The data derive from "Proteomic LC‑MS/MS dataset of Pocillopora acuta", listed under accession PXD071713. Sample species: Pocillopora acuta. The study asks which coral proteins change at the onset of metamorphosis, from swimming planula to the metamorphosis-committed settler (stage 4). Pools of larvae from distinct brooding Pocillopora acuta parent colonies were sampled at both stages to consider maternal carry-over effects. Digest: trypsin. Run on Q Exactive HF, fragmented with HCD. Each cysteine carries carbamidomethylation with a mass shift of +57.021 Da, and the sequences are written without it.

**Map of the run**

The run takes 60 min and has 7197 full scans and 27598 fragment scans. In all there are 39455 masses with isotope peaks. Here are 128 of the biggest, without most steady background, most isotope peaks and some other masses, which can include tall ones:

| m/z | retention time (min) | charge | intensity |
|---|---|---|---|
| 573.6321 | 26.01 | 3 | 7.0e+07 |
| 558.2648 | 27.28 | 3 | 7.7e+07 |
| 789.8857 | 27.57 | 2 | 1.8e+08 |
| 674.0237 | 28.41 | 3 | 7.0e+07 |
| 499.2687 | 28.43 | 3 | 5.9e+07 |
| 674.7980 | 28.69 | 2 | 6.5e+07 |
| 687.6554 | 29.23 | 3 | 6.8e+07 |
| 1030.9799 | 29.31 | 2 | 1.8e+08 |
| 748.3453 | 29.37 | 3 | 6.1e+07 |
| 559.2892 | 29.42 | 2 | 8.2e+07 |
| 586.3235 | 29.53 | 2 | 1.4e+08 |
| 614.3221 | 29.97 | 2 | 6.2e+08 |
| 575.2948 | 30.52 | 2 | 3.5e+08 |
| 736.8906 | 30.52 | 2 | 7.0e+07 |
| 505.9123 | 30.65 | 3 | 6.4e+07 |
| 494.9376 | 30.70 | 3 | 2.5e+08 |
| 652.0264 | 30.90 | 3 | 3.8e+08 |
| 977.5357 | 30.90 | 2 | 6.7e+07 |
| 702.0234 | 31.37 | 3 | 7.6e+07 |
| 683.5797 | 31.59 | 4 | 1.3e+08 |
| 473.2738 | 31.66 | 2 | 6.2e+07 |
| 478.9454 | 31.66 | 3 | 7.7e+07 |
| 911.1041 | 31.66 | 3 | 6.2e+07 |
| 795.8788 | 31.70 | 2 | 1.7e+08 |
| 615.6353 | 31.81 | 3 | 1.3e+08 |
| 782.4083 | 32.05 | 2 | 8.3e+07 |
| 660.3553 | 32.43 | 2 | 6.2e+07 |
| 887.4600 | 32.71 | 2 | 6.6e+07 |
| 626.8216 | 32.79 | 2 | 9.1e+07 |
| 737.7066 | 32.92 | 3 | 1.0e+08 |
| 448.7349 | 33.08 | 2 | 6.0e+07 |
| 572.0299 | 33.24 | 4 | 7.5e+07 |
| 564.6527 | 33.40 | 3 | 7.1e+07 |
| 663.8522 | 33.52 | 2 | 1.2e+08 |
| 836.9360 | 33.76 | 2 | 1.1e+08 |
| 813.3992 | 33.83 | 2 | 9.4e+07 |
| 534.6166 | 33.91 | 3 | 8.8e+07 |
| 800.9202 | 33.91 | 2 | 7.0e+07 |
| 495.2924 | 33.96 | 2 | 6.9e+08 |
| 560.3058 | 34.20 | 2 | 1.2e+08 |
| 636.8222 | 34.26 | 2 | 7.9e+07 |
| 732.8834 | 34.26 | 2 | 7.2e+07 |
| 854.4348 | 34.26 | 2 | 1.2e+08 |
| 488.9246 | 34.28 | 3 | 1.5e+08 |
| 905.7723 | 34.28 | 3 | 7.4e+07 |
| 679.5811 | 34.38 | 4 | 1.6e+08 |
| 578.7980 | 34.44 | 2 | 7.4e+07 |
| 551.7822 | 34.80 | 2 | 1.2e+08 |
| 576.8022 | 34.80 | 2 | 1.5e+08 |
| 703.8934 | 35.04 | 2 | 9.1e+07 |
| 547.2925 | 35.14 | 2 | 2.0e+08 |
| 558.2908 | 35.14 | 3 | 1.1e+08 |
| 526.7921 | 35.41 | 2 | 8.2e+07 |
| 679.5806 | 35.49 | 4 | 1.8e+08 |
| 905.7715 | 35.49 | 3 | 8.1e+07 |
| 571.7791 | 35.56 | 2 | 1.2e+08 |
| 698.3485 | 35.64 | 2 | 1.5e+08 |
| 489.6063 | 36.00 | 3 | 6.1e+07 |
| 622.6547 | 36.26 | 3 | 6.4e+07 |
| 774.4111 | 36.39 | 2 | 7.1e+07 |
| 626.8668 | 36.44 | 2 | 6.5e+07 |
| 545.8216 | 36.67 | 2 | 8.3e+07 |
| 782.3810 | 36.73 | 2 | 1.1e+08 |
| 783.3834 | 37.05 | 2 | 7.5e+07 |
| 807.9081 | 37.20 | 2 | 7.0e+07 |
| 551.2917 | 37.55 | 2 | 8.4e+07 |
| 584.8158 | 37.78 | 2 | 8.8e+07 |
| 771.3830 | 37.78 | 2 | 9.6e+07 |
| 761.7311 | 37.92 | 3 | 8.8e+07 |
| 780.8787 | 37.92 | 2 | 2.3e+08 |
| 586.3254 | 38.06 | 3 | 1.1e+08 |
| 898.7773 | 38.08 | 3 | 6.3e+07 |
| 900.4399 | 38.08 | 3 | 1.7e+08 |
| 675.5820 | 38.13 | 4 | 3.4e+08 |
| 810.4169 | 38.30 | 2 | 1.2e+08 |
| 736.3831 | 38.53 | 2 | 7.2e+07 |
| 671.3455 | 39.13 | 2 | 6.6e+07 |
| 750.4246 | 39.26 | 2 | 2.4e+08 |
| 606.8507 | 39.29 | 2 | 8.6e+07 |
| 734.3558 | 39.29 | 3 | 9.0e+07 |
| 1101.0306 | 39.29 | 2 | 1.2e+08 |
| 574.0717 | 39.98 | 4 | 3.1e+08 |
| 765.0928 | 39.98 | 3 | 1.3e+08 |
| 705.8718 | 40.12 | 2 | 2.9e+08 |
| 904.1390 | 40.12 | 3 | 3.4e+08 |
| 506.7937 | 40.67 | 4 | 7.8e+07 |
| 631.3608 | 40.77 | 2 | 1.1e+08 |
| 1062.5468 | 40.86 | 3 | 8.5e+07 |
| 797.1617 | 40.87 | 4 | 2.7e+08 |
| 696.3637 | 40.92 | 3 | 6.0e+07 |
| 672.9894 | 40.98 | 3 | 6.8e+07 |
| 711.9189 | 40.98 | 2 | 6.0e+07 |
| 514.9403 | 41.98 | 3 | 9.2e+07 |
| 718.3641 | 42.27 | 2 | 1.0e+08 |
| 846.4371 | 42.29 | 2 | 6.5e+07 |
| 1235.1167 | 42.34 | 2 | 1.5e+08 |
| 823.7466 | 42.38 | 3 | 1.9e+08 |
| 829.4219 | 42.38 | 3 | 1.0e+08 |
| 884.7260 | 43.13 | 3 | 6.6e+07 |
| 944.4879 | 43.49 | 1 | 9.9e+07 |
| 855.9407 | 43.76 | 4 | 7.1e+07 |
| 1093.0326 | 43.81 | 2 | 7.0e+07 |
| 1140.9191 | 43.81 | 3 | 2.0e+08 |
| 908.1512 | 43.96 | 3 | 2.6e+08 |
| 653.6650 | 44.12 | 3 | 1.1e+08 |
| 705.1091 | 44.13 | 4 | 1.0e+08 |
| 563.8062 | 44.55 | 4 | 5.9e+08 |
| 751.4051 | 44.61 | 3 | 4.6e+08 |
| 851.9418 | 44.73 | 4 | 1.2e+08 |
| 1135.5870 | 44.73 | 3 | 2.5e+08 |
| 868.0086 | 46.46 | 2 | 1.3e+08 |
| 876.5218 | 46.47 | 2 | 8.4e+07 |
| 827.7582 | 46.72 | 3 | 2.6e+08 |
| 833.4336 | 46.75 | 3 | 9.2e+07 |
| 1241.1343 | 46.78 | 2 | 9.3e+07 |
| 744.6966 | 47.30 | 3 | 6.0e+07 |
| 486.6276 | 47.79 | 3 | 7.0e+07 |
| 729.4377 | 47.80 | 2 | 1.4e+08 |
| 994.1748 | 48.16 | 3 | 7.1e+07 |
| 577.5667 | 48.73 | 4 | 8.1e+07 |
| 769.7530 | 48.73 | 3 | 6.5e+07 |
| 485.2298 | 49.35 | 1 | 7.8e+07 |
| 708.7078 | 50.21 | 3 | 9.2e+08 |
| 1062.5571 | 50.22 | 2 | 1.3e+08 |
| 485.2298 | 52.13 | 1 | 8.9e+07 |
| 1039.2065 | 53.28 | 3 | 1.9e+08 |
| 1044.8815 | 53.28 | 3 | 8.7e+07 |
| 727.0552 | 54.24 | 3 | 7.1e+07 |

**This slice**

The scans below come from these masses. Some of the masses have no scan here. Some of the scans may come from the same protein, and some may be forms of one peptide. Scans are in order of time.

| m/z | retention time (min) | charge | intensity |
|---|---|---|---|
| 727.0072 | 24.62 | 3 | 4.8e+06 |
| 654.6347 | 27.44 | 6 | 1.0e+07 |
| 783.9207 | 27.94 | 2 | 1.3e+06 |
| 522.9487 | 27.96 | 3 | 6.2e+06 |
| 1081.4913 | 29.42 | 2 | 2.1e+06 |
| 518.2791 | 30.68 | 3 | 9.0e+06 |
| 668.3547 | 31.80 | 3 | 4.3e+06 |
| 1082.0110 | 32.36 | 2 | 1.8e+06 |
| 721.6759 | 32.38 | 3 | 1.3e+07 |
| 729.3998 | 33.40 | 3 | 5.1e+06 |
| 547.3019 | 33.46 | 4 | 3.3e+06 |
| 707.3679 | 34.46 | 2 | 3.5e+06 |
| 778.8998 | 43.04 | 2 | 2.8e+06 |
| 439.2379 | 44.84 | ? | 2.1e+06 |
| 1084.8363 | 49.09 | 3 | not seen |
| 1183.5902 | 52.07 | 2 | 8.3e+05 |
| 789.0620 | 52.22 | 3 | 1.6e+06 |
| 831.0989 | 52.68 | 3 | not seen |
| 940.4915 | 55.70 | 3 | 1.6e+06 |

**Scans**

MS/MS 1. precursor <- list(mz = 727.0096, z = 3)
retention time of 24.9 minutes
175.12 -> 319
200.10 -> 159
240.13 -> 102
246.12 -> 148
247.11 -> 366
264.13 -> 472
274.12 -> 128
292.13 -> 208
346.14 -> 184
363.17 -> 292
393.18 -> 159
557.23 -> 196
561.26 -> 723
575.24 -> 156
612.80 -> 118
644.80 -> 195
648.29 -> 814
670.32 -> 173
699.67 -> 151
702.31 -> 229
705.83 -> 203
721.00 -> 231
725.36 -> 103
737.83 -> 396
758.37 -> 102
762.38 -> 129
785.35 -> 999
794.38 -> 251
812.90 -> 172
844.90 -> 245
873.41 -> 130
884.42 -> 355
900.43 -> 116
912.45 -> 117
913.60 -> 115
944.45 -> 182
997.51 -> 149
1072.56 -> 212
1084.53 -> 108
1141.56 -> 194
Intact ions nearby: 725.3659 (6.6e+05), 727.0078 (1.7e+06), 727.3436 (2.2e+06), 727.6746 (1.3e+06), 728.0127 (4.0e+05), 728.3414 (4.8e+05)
Peaks accounted for: 175.12 y1 | 561.26 y5 | 648.29 y6 | 785.35 y7 | 393.18 y7++ | 884.42 y8 | 997.51 y9 | 1084.53 y10 | 1141.56 y11 | 644.80 y12++ | 702.31 y13++ | 737.83 y14++ | 794.38 y15++ | 844.90 y16++ | 944.45 y18++ | 292.13 b2 | 363.17 b3 | 612.80 y12-CH4SO++ | 670.32 y13-CH4SO++ | 705.83 y14-CH4SO++ | 762.38 y15-CH4SO++ | 812.90 y16-CH4SO++ | 912.45 y18-CH4SO++ | 274.12 b2-H2O | 346.14 b3-NH3 | 575.24 b5-NH3 | 873.41 b8-H2O | 264.13 a2 | 200.10 AQ internal
Leading candidate: QYAQTLADM(+15.99)GSLVHSPSSDR
ID confidence: firm
Protein: SCP domain-containing protein (pdam_00009152, A0A3M6U8N4, Pocillopora damicornis)

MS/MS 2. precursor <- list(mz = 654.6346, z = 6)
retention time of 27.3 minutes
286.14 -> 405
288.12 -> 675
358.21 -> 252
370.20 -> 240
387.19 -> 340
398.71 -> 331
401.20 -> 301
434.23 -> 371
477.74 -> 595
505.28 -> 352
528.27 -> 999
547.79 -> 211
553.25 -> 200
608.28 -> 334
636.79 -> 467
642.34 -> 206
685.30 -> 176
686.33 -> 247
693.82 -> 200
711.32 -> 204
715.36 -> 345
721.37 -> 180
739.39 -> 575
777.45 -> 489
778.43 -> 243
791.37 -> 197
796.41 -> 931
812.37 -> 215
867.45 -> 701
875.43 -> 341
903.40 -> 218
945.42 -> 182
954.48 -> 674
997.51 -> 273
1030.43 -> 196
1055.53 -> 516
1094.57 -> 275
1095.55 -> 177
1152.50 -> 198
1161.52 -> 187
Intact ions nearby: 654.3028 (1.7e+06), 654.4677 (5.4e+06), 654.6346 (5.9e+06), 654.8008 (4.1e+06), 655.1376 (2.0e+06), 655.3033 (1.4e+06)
Peaks accounted for: 358.21 y3 | 505.28 y4 | 642.34 y5 | 739.39 y6 | 370.20 y6++ | 796.41 y7 | 398.71 y7++ | 867.45 y8 | 434.23 y8++ | 954.48 y9 | 477.74 y9++ | 1055.53 y10 | 528.27 y10++ | 608.28 y11++ | 636.79 y12++ | 693.82 y13++ | 401.20 b4 | 686.33 b7 | 685.30 y13-NH3++ | 286.14 GEV internal | 288.12 TGE internal | 387.19 TGEV internal
Leading candidate: ITGEVEGLTEGEHGFHVHQFGDGTNGCTSAGPHFNPK as its M+2 isotope
ID confidence: fair
Alternatives: ITGEVEGLTEGEHGFHVHQFGDGTN(+0.98)GCTSAGPHFNPK as its M+1 isotope, speculative
A deamidated peptide is hard to tell from a heavier isotope of the unmodified one.
Protein: Superoxide dismutase [Cu-Zn] (pdam_00010743, A0A3M6UXU8, Pocillopora damicornis)

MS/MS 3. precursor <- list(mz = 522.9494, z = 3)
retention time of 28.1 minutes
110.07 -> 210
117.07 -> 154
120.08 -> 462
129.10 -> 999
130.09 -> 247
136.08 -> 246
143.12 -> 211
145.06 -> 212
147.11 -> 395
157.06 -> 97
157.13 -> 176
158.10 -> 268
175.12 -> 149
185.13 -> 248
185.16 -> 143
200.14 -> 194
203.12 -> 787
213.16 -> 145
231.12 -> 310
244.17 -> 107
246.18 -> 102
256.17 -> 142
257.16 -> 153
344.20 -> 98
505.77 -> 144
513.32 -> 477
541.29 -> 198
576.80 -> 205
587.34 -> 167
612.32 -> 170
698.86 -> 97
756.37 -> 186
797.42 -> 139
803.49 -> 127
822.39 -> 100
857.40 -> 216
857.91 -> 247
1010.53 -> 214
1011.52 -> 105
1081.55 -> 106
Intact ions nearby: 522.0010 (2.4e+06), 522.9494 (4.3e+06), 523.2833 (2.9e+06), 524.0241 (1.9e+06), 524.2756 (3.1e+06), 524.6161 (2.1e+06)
Peaks accounted for: 147.11 y1 | 246.18 y2 | 797.42 y7 | 1010.53 y10 | 505.77 y10++ | 1081.55 y11 | 541.29 y11++ | 576.80 y12++ | 612.32 y13++ | 231.12 b2 | 344.20 b3 | 129.10 y1-H2O | 130.09 y1-NH3 | 203.12 a2 | 256.17 LAA internal | 110.07 imm. H
Leading candidate: MVLAAAGGVDHDALVK
ID confidence: firm
Protein: Mitochondrial-processing peptidase subunit beta (pdam_00016064, A0A3M6TVL9, Pocillopora damicornis)

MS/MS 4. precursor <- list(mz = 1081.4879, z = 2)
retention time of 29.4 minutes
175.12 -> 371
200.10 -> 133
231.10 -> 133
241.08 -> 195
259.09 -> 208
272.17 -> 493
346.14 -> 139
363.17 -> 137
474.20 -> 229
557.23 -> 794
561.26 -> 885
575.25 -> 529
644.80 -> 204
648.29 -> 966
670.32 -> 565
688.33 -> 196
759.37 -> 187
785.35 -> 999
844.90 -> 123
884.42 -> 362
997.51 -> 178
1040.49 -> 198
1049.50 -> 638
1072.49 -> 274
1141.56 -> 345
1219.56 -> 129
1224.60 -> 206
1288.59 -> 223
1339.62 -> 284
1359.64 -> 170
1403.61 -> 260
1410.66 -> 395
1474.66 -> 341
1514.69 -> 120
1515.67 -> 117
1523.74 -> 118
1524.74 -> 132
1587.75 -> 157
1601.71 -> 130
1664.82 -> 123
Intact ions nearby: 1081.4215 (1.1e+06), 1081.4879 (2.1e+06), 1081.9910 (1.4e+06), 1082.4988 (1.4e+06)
Compared with scan 1, this peptide measures about 17.05 Da lighter. Recurring here: that scan's y5, y6, y7, y8, y9, y11, y12++ and y16++.
Peaks accounted for: 175.12 y1 | 561.26 y5 | 648.29 y6 | 785.35 y7 | 884.42 y8 | 997.51 y9 | 1141.56 y11 | 1288.59 y12 | 644.80 y12++ | 1403.61 y13 | 1474.66 y14 | 1587.75 y15 | 844.90 y16++ | 346.14 b3 | 474.20 b4 | 575.25 b5 | 688.33 b6 | 759.37 b7 | 1514.69 b14 | 1601.71 b15 | 1224.60 y12-CH4SO | 1339.62 y13-CH4SO | 1410.66 y14-CH4SO | 1523.74 y15-CH4SO | 557.23 b5-H2O | 670.32 b6-H2O | 1359.64 b13-H2O | 1049.50 prec-CH4SO++ | 1072.49 prec-H2O++ | 200.10 AQ internal | 363.17 YAQ internal | 1524.74 y15-CH4SO 13C
Leading candidate: (-17.03)-QYAQTLADM(+15.99)GSLVHSPSSDR
ID confidence: good
Protein: SCP domain-containing protein (pdam_00009152, A0A3M6U8N4, Pocillopora damicornis)

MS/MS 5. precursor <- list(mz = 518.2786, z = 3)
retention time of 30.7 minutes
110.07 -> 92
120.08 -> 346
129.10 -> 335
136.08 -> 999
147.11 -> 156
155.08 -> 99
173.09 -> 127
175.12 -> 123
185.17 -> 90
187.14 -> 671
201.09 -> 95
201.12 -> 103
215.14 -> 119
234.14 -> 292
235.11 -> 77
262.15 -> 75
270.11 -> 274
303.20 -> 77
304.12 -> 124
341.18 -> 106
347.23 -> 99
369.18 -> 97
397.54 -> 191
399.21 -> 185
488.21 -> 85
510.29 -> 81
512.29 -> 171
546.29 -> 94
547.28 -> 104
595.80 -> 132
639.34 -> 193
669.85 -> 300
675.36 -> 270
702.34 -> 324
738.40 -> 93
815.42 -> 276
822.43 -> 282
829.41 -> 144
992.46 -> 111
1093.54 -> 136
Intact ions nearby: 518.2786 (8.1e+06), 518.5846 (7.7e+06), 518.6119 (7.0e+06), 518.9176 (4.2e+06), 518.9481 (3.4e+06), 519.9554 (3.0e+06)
Peaks accounted for: 147.11 y1 | 234.14 y2 | 347.23 y3 | 510.29 y4 | 639.34 y5 | 738.40 y6 | 669.85 y11++ | 215.14 b2 | 702.34 b6 | 815.42 b7 | 129.10 y1-H2O | 399.21 b7-H2O++ | 187.14 a2 | 201.12 IS internal | 488.21 TRDD internal | 136.08 imm. Y
Leading candidate: TITRDDLVEYISK
ID confidence: firm
Protein: Mitochondrial-processing peptidase subunit beta (pdam_00016064, A0A3M6TVL9, Pocillopora damicornis)

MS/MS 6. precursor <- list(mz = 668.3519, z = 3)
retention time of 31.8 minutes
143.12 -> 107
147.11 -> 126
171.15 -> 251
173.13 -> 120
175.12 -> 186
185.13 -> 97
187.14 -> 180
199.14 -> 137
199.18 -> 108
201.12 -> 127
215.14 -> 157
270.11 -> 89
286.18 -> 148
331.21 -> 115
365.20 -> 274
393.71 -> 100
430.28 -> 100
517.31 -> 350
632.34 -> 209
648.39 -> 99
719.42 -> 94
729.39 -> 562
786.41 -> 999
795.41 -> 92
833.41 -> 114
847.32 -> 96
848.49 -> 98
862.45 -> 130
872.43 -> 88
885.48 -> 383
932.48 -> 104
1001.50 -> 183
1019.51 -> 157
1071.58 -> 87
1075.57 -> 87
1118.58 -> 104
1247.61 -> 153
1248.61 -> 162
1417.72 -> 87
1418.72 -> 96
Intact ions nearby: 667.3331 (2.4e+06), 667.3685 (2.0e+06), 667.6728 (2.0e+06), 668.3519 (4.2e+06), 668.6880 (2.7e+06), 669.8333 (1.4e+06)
Peaks accounted for: 175.12 y1 | 331.21 y3 | 430.28 y4 | 517.31 y5 | 632.34 y6 | 729.39 y7 | 365.20 y7++ | 786.41 y8 | 393.71 y8++ | 885.48 y9 | 1071.58 y11 | 833.41 b7 | 932.48 b8 | 1019.51 b9 | 1118.58 b10 | 1001.50 b9-H2O | 201.12 a2 | 171.15 VV-CO internal | 199.14 VV internal | 270.11 GPD internal | 286.18 VSV internal
Leading candidate: IDM(+15.99)TDKLVSVVGPDSVVGR
ID confidence: firm
Protein: Superoxide dismutase [Cu-Zn] (pdam_00010743, A0A3M6UXU8, Pocillopora damicornis)

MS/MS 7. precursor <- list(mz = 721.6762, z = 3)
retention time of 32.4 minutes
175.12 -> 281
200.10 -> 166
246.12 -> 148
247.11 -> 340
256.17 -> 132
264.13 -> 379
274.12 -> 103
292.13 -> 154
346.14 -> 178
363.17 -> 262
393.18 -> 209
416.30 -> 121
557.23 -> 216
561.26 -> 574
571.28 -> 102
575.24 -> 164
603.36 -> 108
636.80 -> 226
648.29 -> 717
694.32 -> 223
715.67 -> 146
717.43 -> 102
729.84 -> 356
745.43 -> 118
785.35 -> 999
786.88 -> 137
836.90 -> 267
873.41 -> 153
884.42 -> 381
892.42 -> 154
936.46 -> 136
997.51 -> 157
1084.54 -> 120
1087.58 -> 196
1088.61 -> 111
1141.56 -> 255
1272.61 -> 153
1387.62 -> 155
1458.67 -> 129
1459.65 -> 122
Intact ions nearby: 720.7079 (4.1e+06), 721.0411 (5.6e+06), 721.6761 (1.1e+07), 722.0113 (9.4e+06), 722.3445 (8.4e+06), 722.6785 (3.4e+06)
Relative to scan 1, this peptide measures about 16.00 Da lighter. The peaks in common include scan 1's y5, y6, y7, y7++, y8, y9, y10 and y11. Shifted by that mass, divided by the ion's charge: scan 1's y12++ to 636.80, y13++ to 694.32, y14++ to 729.84, y16++ to 836.90, y18++ to 936.46.
Peaks accounted for: 175.12 y1 | 561.26 y5 | 648.29 y6 | 785.35 y7 | 393.18 y7++ | 884.42 y8 | 997.51 y9 | 1084.54 y10 | 1141.56 y11 | 571.28 y11++ | 1272.61 y12 | 636.80 y12++ | 1387.62 y13 | 694.32 y13++ | 1458.67 y14 | 729.84 y14++ | 836.90 y16++ | 936.46 y18++ | 292.13 b2 | 363.17 b3 | 892.42 y17-NH3++ | 274.12 b2-H2O | 346.14 b3-NH3 | 575.24 b5-NH3 | 873.41 b8-H2O | 264.13 a2 | 715.67 prec-H2O+++ | 200.10 AQ internal
Leading candidate: QYAQTLADMGSLVHSPSSDR
ID confidence: firm
Protein: SCP domain-containing protein (pdam_00009152, A0A3M6U8N4, Pocillopora damicornis)

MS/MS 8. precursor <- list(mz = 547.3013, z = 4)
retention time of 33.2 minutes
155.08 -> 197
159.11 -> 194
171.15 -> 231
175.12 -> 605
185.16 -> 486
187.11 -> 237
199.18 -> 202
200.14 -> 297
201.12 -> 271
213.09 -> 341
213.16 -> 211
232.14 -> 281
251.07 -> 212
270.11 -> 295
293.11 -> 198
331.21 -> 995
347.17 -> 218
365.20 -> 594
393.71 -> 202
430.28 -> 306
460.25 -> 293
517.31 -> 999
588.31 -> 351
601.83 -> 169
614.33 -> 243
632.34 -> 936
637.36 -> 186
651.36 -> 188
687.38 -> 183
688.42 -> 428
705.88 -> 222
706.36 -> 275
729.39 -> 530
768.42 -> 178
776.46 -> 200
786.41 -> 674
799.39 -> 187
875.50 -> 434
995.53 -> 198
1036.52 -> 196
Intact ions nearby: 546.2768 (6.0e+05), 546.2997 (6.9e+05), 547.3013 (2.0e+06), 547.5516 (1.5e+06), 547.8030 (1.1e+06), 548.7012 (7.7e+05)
Relative to scan 6, this peptide measures about 183.14 Da heavier. Recurring here: that scan's y3, y4, y5, y6, y7, y7++, y8 and y8++.
Peaks accounted for: 175.12 y1 | 232.14 y2 | 331.21 y3 | 430.28 y4 | 517.31 y5 | 632.34 y6 | 729.39 y7 | 365.20 y7++ | 786.41 y8 | 393.71 y8++ | 200.14 b2 | 601.83 b11++ | 651.36 b12++ | 155.08 GP internal | 159.11 VS-CO internal | 185.16 LV-CO internal | 187.11 VS internal | 213.09 PD internal | 213.16 LV internal | 270.11 GPD internal
Leading candidate: AKIDMTDKLVSVVGPDSVVGR
ID confidence: firm
Protein: Superoxide dismutase [Cu-Zn] (pdam_00010743, A0A3M6UXU8, Pocillopora damicornis)

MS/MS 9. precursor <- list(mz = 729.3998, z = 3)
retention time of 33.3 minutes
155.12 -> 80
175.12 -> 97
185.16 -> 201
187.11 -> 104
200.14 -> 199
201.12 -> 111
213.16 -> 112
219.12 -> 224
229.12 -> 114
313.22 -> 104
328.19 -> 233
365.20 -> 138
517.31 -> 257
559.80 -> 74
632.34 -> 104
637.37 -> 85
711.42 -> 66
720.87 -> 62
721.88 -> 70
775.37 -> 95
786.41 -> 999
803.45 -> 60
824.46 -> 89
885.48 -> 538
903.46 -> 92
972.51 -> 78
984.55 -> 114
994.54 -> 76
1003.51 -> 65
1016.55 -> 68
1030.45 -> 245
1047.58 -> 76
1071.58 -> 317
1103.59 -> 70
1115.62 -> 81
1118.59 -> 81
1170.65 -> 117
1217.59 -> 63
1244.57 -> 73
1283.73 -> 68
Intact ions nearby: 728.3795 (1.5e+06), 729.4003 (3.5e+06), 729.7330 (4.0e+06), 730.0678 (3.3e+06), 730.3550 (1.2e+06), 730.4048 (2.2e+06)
Same neutral mass as scan 8, in a different charge state and at about the same time. Recurring here: scan 8's b2, y1, y5, y6, y7++ and y8.
Peaks accounted for: 175.12 y1 | 517.31 y5 | 632.34 y6 | 365.20 y7++ | 786.41 y8 | 885.48 y9 | 984.55 y10 | 1071.58 y11 | 1170.65 y12 | 1283.73 y13 | 200.14 b2 | 313.22 b3 | 775.37 b7 | 903.46 b8 | 1016.55 b9 | 1115.62 b10 | 185.16 LV-CO internal | 187.11 VS internal | 201.12 ID-CO internal | 213.16 LV internal | 229.12 ID internal
Leading candidate: AKIDMTDKLVSVVGPDSVVGR
ID confidence: firm
Protein: Superoxide dismutase [Cu-Zn] (pdam_00010743, A0A3M6UXU8, Pocillopora damicornis)

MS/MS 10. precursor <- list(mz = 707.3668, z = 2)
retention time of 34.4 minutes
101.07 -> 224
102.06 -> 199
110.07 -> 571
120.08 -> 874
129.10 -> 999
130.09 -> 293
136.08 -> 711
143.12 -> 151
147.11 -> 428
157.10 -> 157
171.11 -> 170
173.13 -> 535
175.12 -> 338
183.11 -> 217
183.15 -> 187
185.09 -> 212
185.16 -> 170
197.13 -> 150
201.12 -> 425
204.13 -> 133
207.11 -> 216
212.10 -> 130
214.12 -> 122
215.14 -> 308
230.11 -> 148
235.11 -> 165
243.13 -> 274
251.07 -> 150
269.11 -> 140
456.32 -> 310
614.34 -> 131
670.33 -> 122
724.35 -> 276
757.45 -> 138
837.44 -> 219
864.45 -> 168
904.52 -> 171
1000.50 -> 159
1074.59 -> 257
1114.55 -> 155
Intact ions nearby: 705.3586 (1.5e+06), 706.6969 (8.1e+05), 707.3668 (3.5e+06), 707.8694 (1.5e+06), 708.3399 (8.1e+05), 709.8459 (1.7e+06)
Peaks accounted for: 147.11 y1 | 456.32 y4 | 757.45 y7 | 904.52 y8 | 129.10 y1-H2O | 130.09 y1-NH3 | 185.09 b2-H2O | 120.08 imm. F | 136.08 imm. Y
Leading candidate: TTSGYFSVDPVLK
ID confidence: good
Protein: Glycogen debranching enzyme (pdam_00020742, A0A3M6TZU7, Pocillopora damicornis)

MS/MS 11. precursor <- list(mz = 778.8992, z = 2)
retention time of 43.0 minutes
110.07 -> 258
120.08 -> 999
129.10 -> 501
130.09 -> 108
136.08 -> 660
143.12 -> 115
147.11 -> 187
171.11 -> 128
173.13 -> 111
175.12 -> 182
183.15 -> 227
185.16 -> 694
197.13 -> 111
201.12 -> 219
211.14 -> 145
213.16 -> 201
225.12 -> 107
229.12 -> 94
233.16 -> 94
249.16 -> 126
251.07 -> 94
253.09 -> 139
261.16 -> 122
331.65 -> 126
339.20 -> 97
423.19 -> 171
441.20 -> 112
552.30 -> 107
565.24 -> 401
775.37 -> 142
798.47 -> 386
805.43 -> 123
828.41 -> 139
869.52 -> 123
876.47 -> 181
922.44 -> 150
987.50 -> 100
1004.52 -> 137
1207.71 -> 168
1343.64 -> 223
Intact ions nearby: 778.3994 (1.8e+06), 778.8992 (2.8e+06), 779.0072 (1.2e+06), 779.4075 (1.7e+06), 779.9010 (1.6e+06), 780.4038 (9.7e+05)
Peaks accounted for: 147.11 y1 | 552.30 y4 | 828.41 y6 | 1343.64 y11 | 213.16 b2 | 129.10 y1-H2O | 130.09 y1-NH3 | 185.16 a2 | 120.08 imm. F | 136.08 imm. Y
Leading candidate: VIGTDELFEYIEK as its M+1 isotope
ID confidence: fair
Protein: non-specific serine/threonine protein kinase (pdam_00009135, A0A3M6U803, Pocillopora damicornis), if the peptide is right

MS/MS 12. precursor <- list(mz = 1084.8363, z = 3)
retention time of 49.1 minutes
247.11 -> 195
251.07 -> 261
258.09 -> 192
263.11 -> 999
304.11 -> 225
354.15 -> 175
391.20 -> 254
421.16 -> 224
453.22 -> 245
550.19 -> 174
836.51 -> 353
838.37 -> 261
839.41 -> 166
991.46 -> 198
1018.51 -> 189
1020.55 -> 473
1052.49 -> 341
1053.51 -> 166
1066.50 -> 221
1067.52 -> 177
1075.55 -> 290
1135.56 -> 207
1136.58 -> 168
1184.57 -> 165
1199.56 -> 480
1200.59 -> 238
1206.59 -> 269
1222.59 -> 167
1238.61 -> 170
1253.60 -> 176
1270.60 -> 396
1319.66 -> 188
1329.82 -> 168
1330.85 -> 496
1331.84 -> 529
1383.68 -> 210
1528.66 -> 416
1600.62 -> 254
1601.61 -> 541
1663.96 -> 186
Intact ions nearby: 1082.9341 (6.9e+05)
Peaks accounted for: 1052.49 y9 | 1199.56 y10 | 1270.60 y11 | 1383.68 y12 | 991.46 b18++ | 1135.56 y10-CH4SO
Leading candidate: GNNSFEVYFDHFAPGSVIAFDVTM(+15.99)ETNVK as its M+1 isotope
ID confidence: tentative
Protein: Glycogen debranching enzyme (pdam_00020742, A0A3M6TZU7, Pocillopora damicornis), if the peptide is right

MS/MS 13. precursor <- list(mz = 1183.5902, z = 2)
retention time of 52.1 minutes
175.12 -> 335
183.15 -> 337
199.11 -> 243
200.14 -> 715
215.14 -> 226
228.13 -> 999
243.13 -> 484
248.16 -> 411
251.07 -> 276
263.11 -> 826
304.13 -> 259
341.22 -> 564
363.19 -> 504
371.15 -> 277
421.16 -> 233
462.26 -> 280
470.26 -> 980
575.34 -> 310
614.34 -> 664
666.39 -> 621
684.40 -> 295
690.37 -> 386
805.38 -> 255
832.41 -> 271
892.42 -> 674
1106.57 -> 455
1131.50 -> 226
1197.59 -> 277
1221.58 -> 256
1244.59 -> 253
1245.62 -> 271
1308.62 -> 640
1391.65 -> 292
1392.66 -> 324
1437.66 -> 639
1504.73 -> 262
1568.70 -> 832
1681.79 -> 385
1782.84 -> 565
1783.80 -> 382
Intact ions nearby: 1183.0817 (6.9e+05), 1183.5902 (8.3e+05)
Peaks accounted for: 248.16 y2 | 363.19 y3 | 462.26 y4 | 575.34 y5 | 690.37 y6 | 805.38 y7 | 892.42 y8 | 1106.57 y10 | 1221.58 y11 | 1308.62 y12 | 1437.66 y13 | 1568.70 y14 | 1681.79 y15 | 1782.84 y16 | 228.13 b2 | 341.22 b3 | 470.26 b4 | 684.40 b6 | 666.39 b6-H2O | 200.14 a2 | 215.14 IT internal | 243.13 LE internal
Leading candidate: NILEITLMESDTLSDDLVDTK as its M+1 isotope
ID confidence: firm
Protein: phospholipase A2 (pdam_00013323, A0A3M6UPM2, Pocillopora damicornis)

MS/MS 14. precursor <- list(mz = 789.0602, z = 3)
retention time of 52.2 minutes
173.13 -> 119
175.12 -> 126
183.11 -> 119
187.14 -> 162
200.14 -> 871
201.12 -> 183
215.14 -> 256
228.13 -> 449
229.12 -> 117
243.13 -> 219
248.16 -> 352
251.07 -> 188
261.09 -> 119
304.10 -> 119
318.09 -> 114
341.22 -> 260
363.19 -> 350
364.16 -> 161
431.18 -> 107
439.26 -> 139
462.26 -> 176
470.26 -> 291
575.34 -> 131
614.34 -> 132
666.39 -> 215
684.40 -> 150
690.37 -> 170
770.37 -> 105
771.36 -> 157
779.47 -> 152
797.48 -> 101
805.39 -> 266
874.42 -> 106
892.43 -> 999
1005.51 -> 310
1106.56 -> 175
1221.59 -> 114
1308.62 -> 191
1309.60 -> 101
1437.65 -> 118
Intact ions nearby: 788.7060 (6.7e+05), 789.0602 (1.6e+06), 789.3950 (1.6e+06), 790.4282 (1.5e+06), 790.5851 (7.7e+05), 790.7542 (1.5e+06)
Peaks accounted for: 248.16 y2 | 363.19 y3 | 462.26 y4 | 575.34 y5 | 690.37 y6 | 805.39 y7 | 892.43 y8 | 1005.51 y9 | 1106.56 y10 | 1221.59 y11 | 1308.62 y12 | 1437.65 y13 | 228.13 b2 | 341.22 b3 | 470.26 b4 | 684.40 b6 | 797.48 b7 | 874.42 y8-H2O | 666.39 b6-H2O | 779.47 b7-H2O | 200.14 a2 | 173.13 LS-CO internal | 183.11 LS-H2O internal | 187.14 IT-CO internal | 201.12 LS internal | 215.14 IT internal | 229.12 DL internal | 243.13 LE internal | 261.09 ME internal | 318.09 SDD internal | 431.18 LSDD internal
Leading candidate: NILEITLMESDTLSDDLVDTK
ID confidence: firm
Protein: phospholipase A2 (pdam_00013323, A0A3M6UPM2, Pocillopora damicornis)

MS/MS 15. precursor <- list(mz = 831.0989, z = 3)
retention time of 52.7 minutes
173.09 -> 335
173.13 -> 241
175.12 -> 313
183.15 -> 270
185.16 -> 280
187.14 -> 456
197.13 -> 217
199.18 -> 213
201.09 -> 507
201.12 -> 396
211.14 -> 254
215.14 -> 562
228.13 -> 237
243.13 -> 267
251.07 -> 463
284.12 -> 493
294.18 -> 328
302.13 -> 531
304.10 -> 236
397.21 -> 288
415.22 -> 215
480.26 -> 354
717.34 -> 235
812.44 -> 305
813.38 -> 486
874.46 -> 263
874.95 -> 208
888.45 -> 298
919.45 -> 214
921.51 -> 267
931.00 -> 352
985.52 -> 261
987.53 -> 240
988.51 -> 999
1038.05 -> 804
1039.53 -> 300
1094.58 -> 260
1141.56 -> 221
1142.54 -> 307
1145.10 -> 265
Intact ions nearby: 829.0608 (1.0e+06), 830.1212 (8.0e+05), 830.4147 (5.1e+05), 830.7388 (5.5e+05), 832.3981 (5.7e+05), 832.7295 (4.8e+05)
Peaks accounted for: 294.18 y2 | 480.26 y3 | 874.46 y14++ | 931.00 y15++ | 988.51 y16++ | 1038.05 y17++ | 1094.58 y18++ | 1145.10 y19++ | 201.09 b2 | 302.13 b3 | 415.22 b4 | 985.52 b9 | 284.12 b3-H2O | 397.21 b4-H2O | 173.09 a2 | 173.13 LS-CO internal | 183.15 PL-CO internal | 187.14 TL-CO internal | 197.13 TL-H2O internal | 201.12 LS internal | 211.14 PL internal | 215.14 TL internal | 243.13 LE internal
Leading candidate: AETLVDLSRPLQESDILEWFK as its M+2 isotope
ID confidence: good
Protein: Srp40 C-terminal domain-containing protein (pdam_00011676, A0A3M6URP4, Pocillopora damicornis)

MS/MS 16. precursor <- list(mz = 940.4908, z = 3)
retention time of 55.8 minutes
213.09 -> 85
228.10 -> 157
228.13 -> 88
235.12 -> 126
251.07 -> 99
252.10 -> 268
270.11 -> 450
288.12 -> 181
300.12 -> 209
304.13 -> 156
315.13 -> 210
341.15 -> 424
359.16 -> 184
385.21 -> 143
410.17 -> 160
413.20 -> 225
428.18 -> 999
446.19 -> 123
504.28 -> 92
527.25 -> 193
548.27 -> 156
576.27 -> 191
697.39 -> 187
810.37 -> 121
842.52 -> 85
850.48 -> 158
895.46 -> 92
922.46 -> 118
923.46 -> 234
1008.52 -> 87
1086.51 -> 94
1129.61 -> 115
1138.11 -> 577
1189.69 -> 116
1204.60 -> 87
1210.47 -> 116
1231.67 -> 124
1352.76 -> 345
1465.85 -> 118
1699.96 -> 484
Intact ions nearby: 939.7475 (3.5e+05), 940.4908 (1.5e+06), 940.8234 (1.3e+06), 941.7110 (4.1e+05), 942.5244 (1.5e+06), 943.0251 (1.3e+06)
Peaks accounted for: 842.52 y7 | 1189.69 y10 | 1352.76 y11 | 1465.85 y12 | 1699.96 y14 | 850.48 y14++ | 1138.11 y19++ | 288.12 b3 | 359.16 b4 | 446.19 b5 | 1129.61 y19-NH3++ | 270.11 b3-H2O | 341.15 b4-H2O | 428.18 b5-H2O | 527.25 b6-H2O | 228.13 NL internal | 235.12 PH internal | 300.12 PSD internal | 413.20 PSDI internal | 576.27 PSDIY internal
Leading candidate: (+42.01)-ASSASVPSDIYPHIYSFLLQNNLLK
ID confidence: good
Protein: Srp40 C-terminal domain-containing protein (pdam_00011676, A0A3M6URP4, Pocillopora damicornis)

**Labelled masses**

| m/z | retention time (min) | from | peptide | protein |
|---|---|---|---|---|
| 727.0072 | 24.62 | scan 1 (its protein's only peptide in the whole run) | QYAQTLADM(+15.99)GSLVHSPSSDR | SCP domain-containing protein (A0A3M6U8N4) (rests on one peptide) |
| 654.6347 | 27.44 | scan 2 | ITGEVEGLTEGEHGFHVHQFGDGTNGCTSAGPHFNPK as its M+2 isotope (uncertain) | Superoxide dismutase [Cu-Zn] (A0A3M6UXU8) |
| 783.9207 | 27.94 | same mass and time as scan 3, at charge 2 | MVLAAAGGVDHDALVK | Mitochondrial-processing peptidase subunit beta (A0A3M6TVL9) |
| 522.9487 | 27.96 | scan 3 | MVLAAAGGVDHDALVK | Mitochondrial-processing peptidase subunit beta (A0A3M6TVL9) |
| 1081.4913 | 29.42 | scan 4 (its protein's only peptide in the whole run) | (-17.03)-QYAQTLADM(+15.99)GSLVHSPSSDR | SCP domain-containing protein (A0A3M6U8N4) (rests on one peptide) |
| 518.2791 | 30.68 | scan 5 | TITRDDLVEYISK | Mitochondrial-processing peptidase subunit beta (A0A3M6TVL9) |
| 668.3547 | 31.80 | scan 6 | IDM(+15.99)TDKLVSVVGPDSVVGR | Superoxide dismutase [Cu-Zn] (A0A3M6UXU8) |
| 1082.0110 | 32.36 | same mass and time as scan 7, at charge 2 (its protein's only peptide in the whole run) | QYAQTLADMGSLVHSPSSDR | SCP domain-containing protein (A0A3M6U8N4) (rests on one peptide) |
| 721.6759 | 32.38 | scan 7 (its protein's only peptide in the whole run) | QYAQTLADMGSLVHSPSSDR | SCP domain-containing protein (A0A3M6U8N4) (rests on one peptide) |
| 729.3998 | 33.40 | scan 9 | AKIDMTDKLVSVVGPDSVVGR | Superoxide dismutase [Cu-Zn] (A0A3M6UXU8) |
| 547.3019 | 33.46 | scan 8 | AKIDMTDKLVSVVGPDSVVGR | Superoxide dismutase [Cu-Zn] (A0A3M6UXU8) |
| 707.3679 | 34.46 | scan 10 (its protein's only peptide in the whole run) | TTSGYFSVDPVLK | Glycogen debranching enzyme (A0A3M6TZU7) (rests on one peptide) |
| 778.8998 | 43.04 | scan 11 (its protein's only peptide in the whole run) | VIGTDELFEYIEK as its M+1 isotope (uncertain) | non-specific serine/threonine protein kinase (A0A3M6U803), if the peptide is right (rests on one peptide) |
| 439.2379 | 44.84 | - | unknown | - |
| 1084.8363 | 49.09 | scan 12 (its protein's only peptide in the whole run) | GNNSFEVYFDHFAPGSVIAFDVTM(+15.99)ETNVK as its M+1 isotope (uncertain) | Glycogen debranching enzyme (A0A3M6TZU7), if the peptide is right (rests on one peptide) |
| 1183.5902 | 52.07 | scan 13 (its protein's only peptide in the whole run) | NILEITLMESDTLSDDLVDTK as its M+1 isotope | phospholipase A2 (A0A3M6UPM2) (rests on one peptide) |
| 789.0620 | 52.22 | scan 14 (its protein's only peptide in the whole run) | NILEITLMESDTLSDDLVDTK | phospholipase A2 (A0A3M6UPM2) (rests on one peptide) |
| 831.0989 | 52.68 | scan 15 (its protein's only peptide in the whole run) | AETLVDLSRPLQESDILEWFK as its M+2 isotope | Srp40 C-terminal domain-containing protein (A0A3M6URP4) (rests on one peptide) |
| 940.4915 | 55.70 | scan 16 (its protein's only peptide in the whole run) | (+42.01)-ASSASVPSDIYPHIYSFLLQNNLLK | Srp40 C-terminal domain-containing protein (A0A3M6URP4) (rests on one peptide) |

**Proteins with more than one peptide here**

- Scans 2, 6, 8 and 9: 3 peptides of Superoxide dismutase [Cu-Zn] (pdam_00010743, A0A3M6UXU8, Pocillopora damicornis). These scans cover residues 32-68 and 96-116 of its 321 residues.
- Scans 3 and 5: 2 peptides of Mitochondrial-processing peptidase subunit beta (pdam_00016064, A0A3M6TVL9, Pocillopora damicornis). These scans cover residues 216-228 and 235-250 of its 484 residues.
- Scans 15 and 16: 2 peptides of Srp40 C-terminal domain-containing protein (pdam_00011676, A0A3M6URP4, Pocillopora damicornis). These scans cover residues 2-26 and 33-53 of its 797 residues.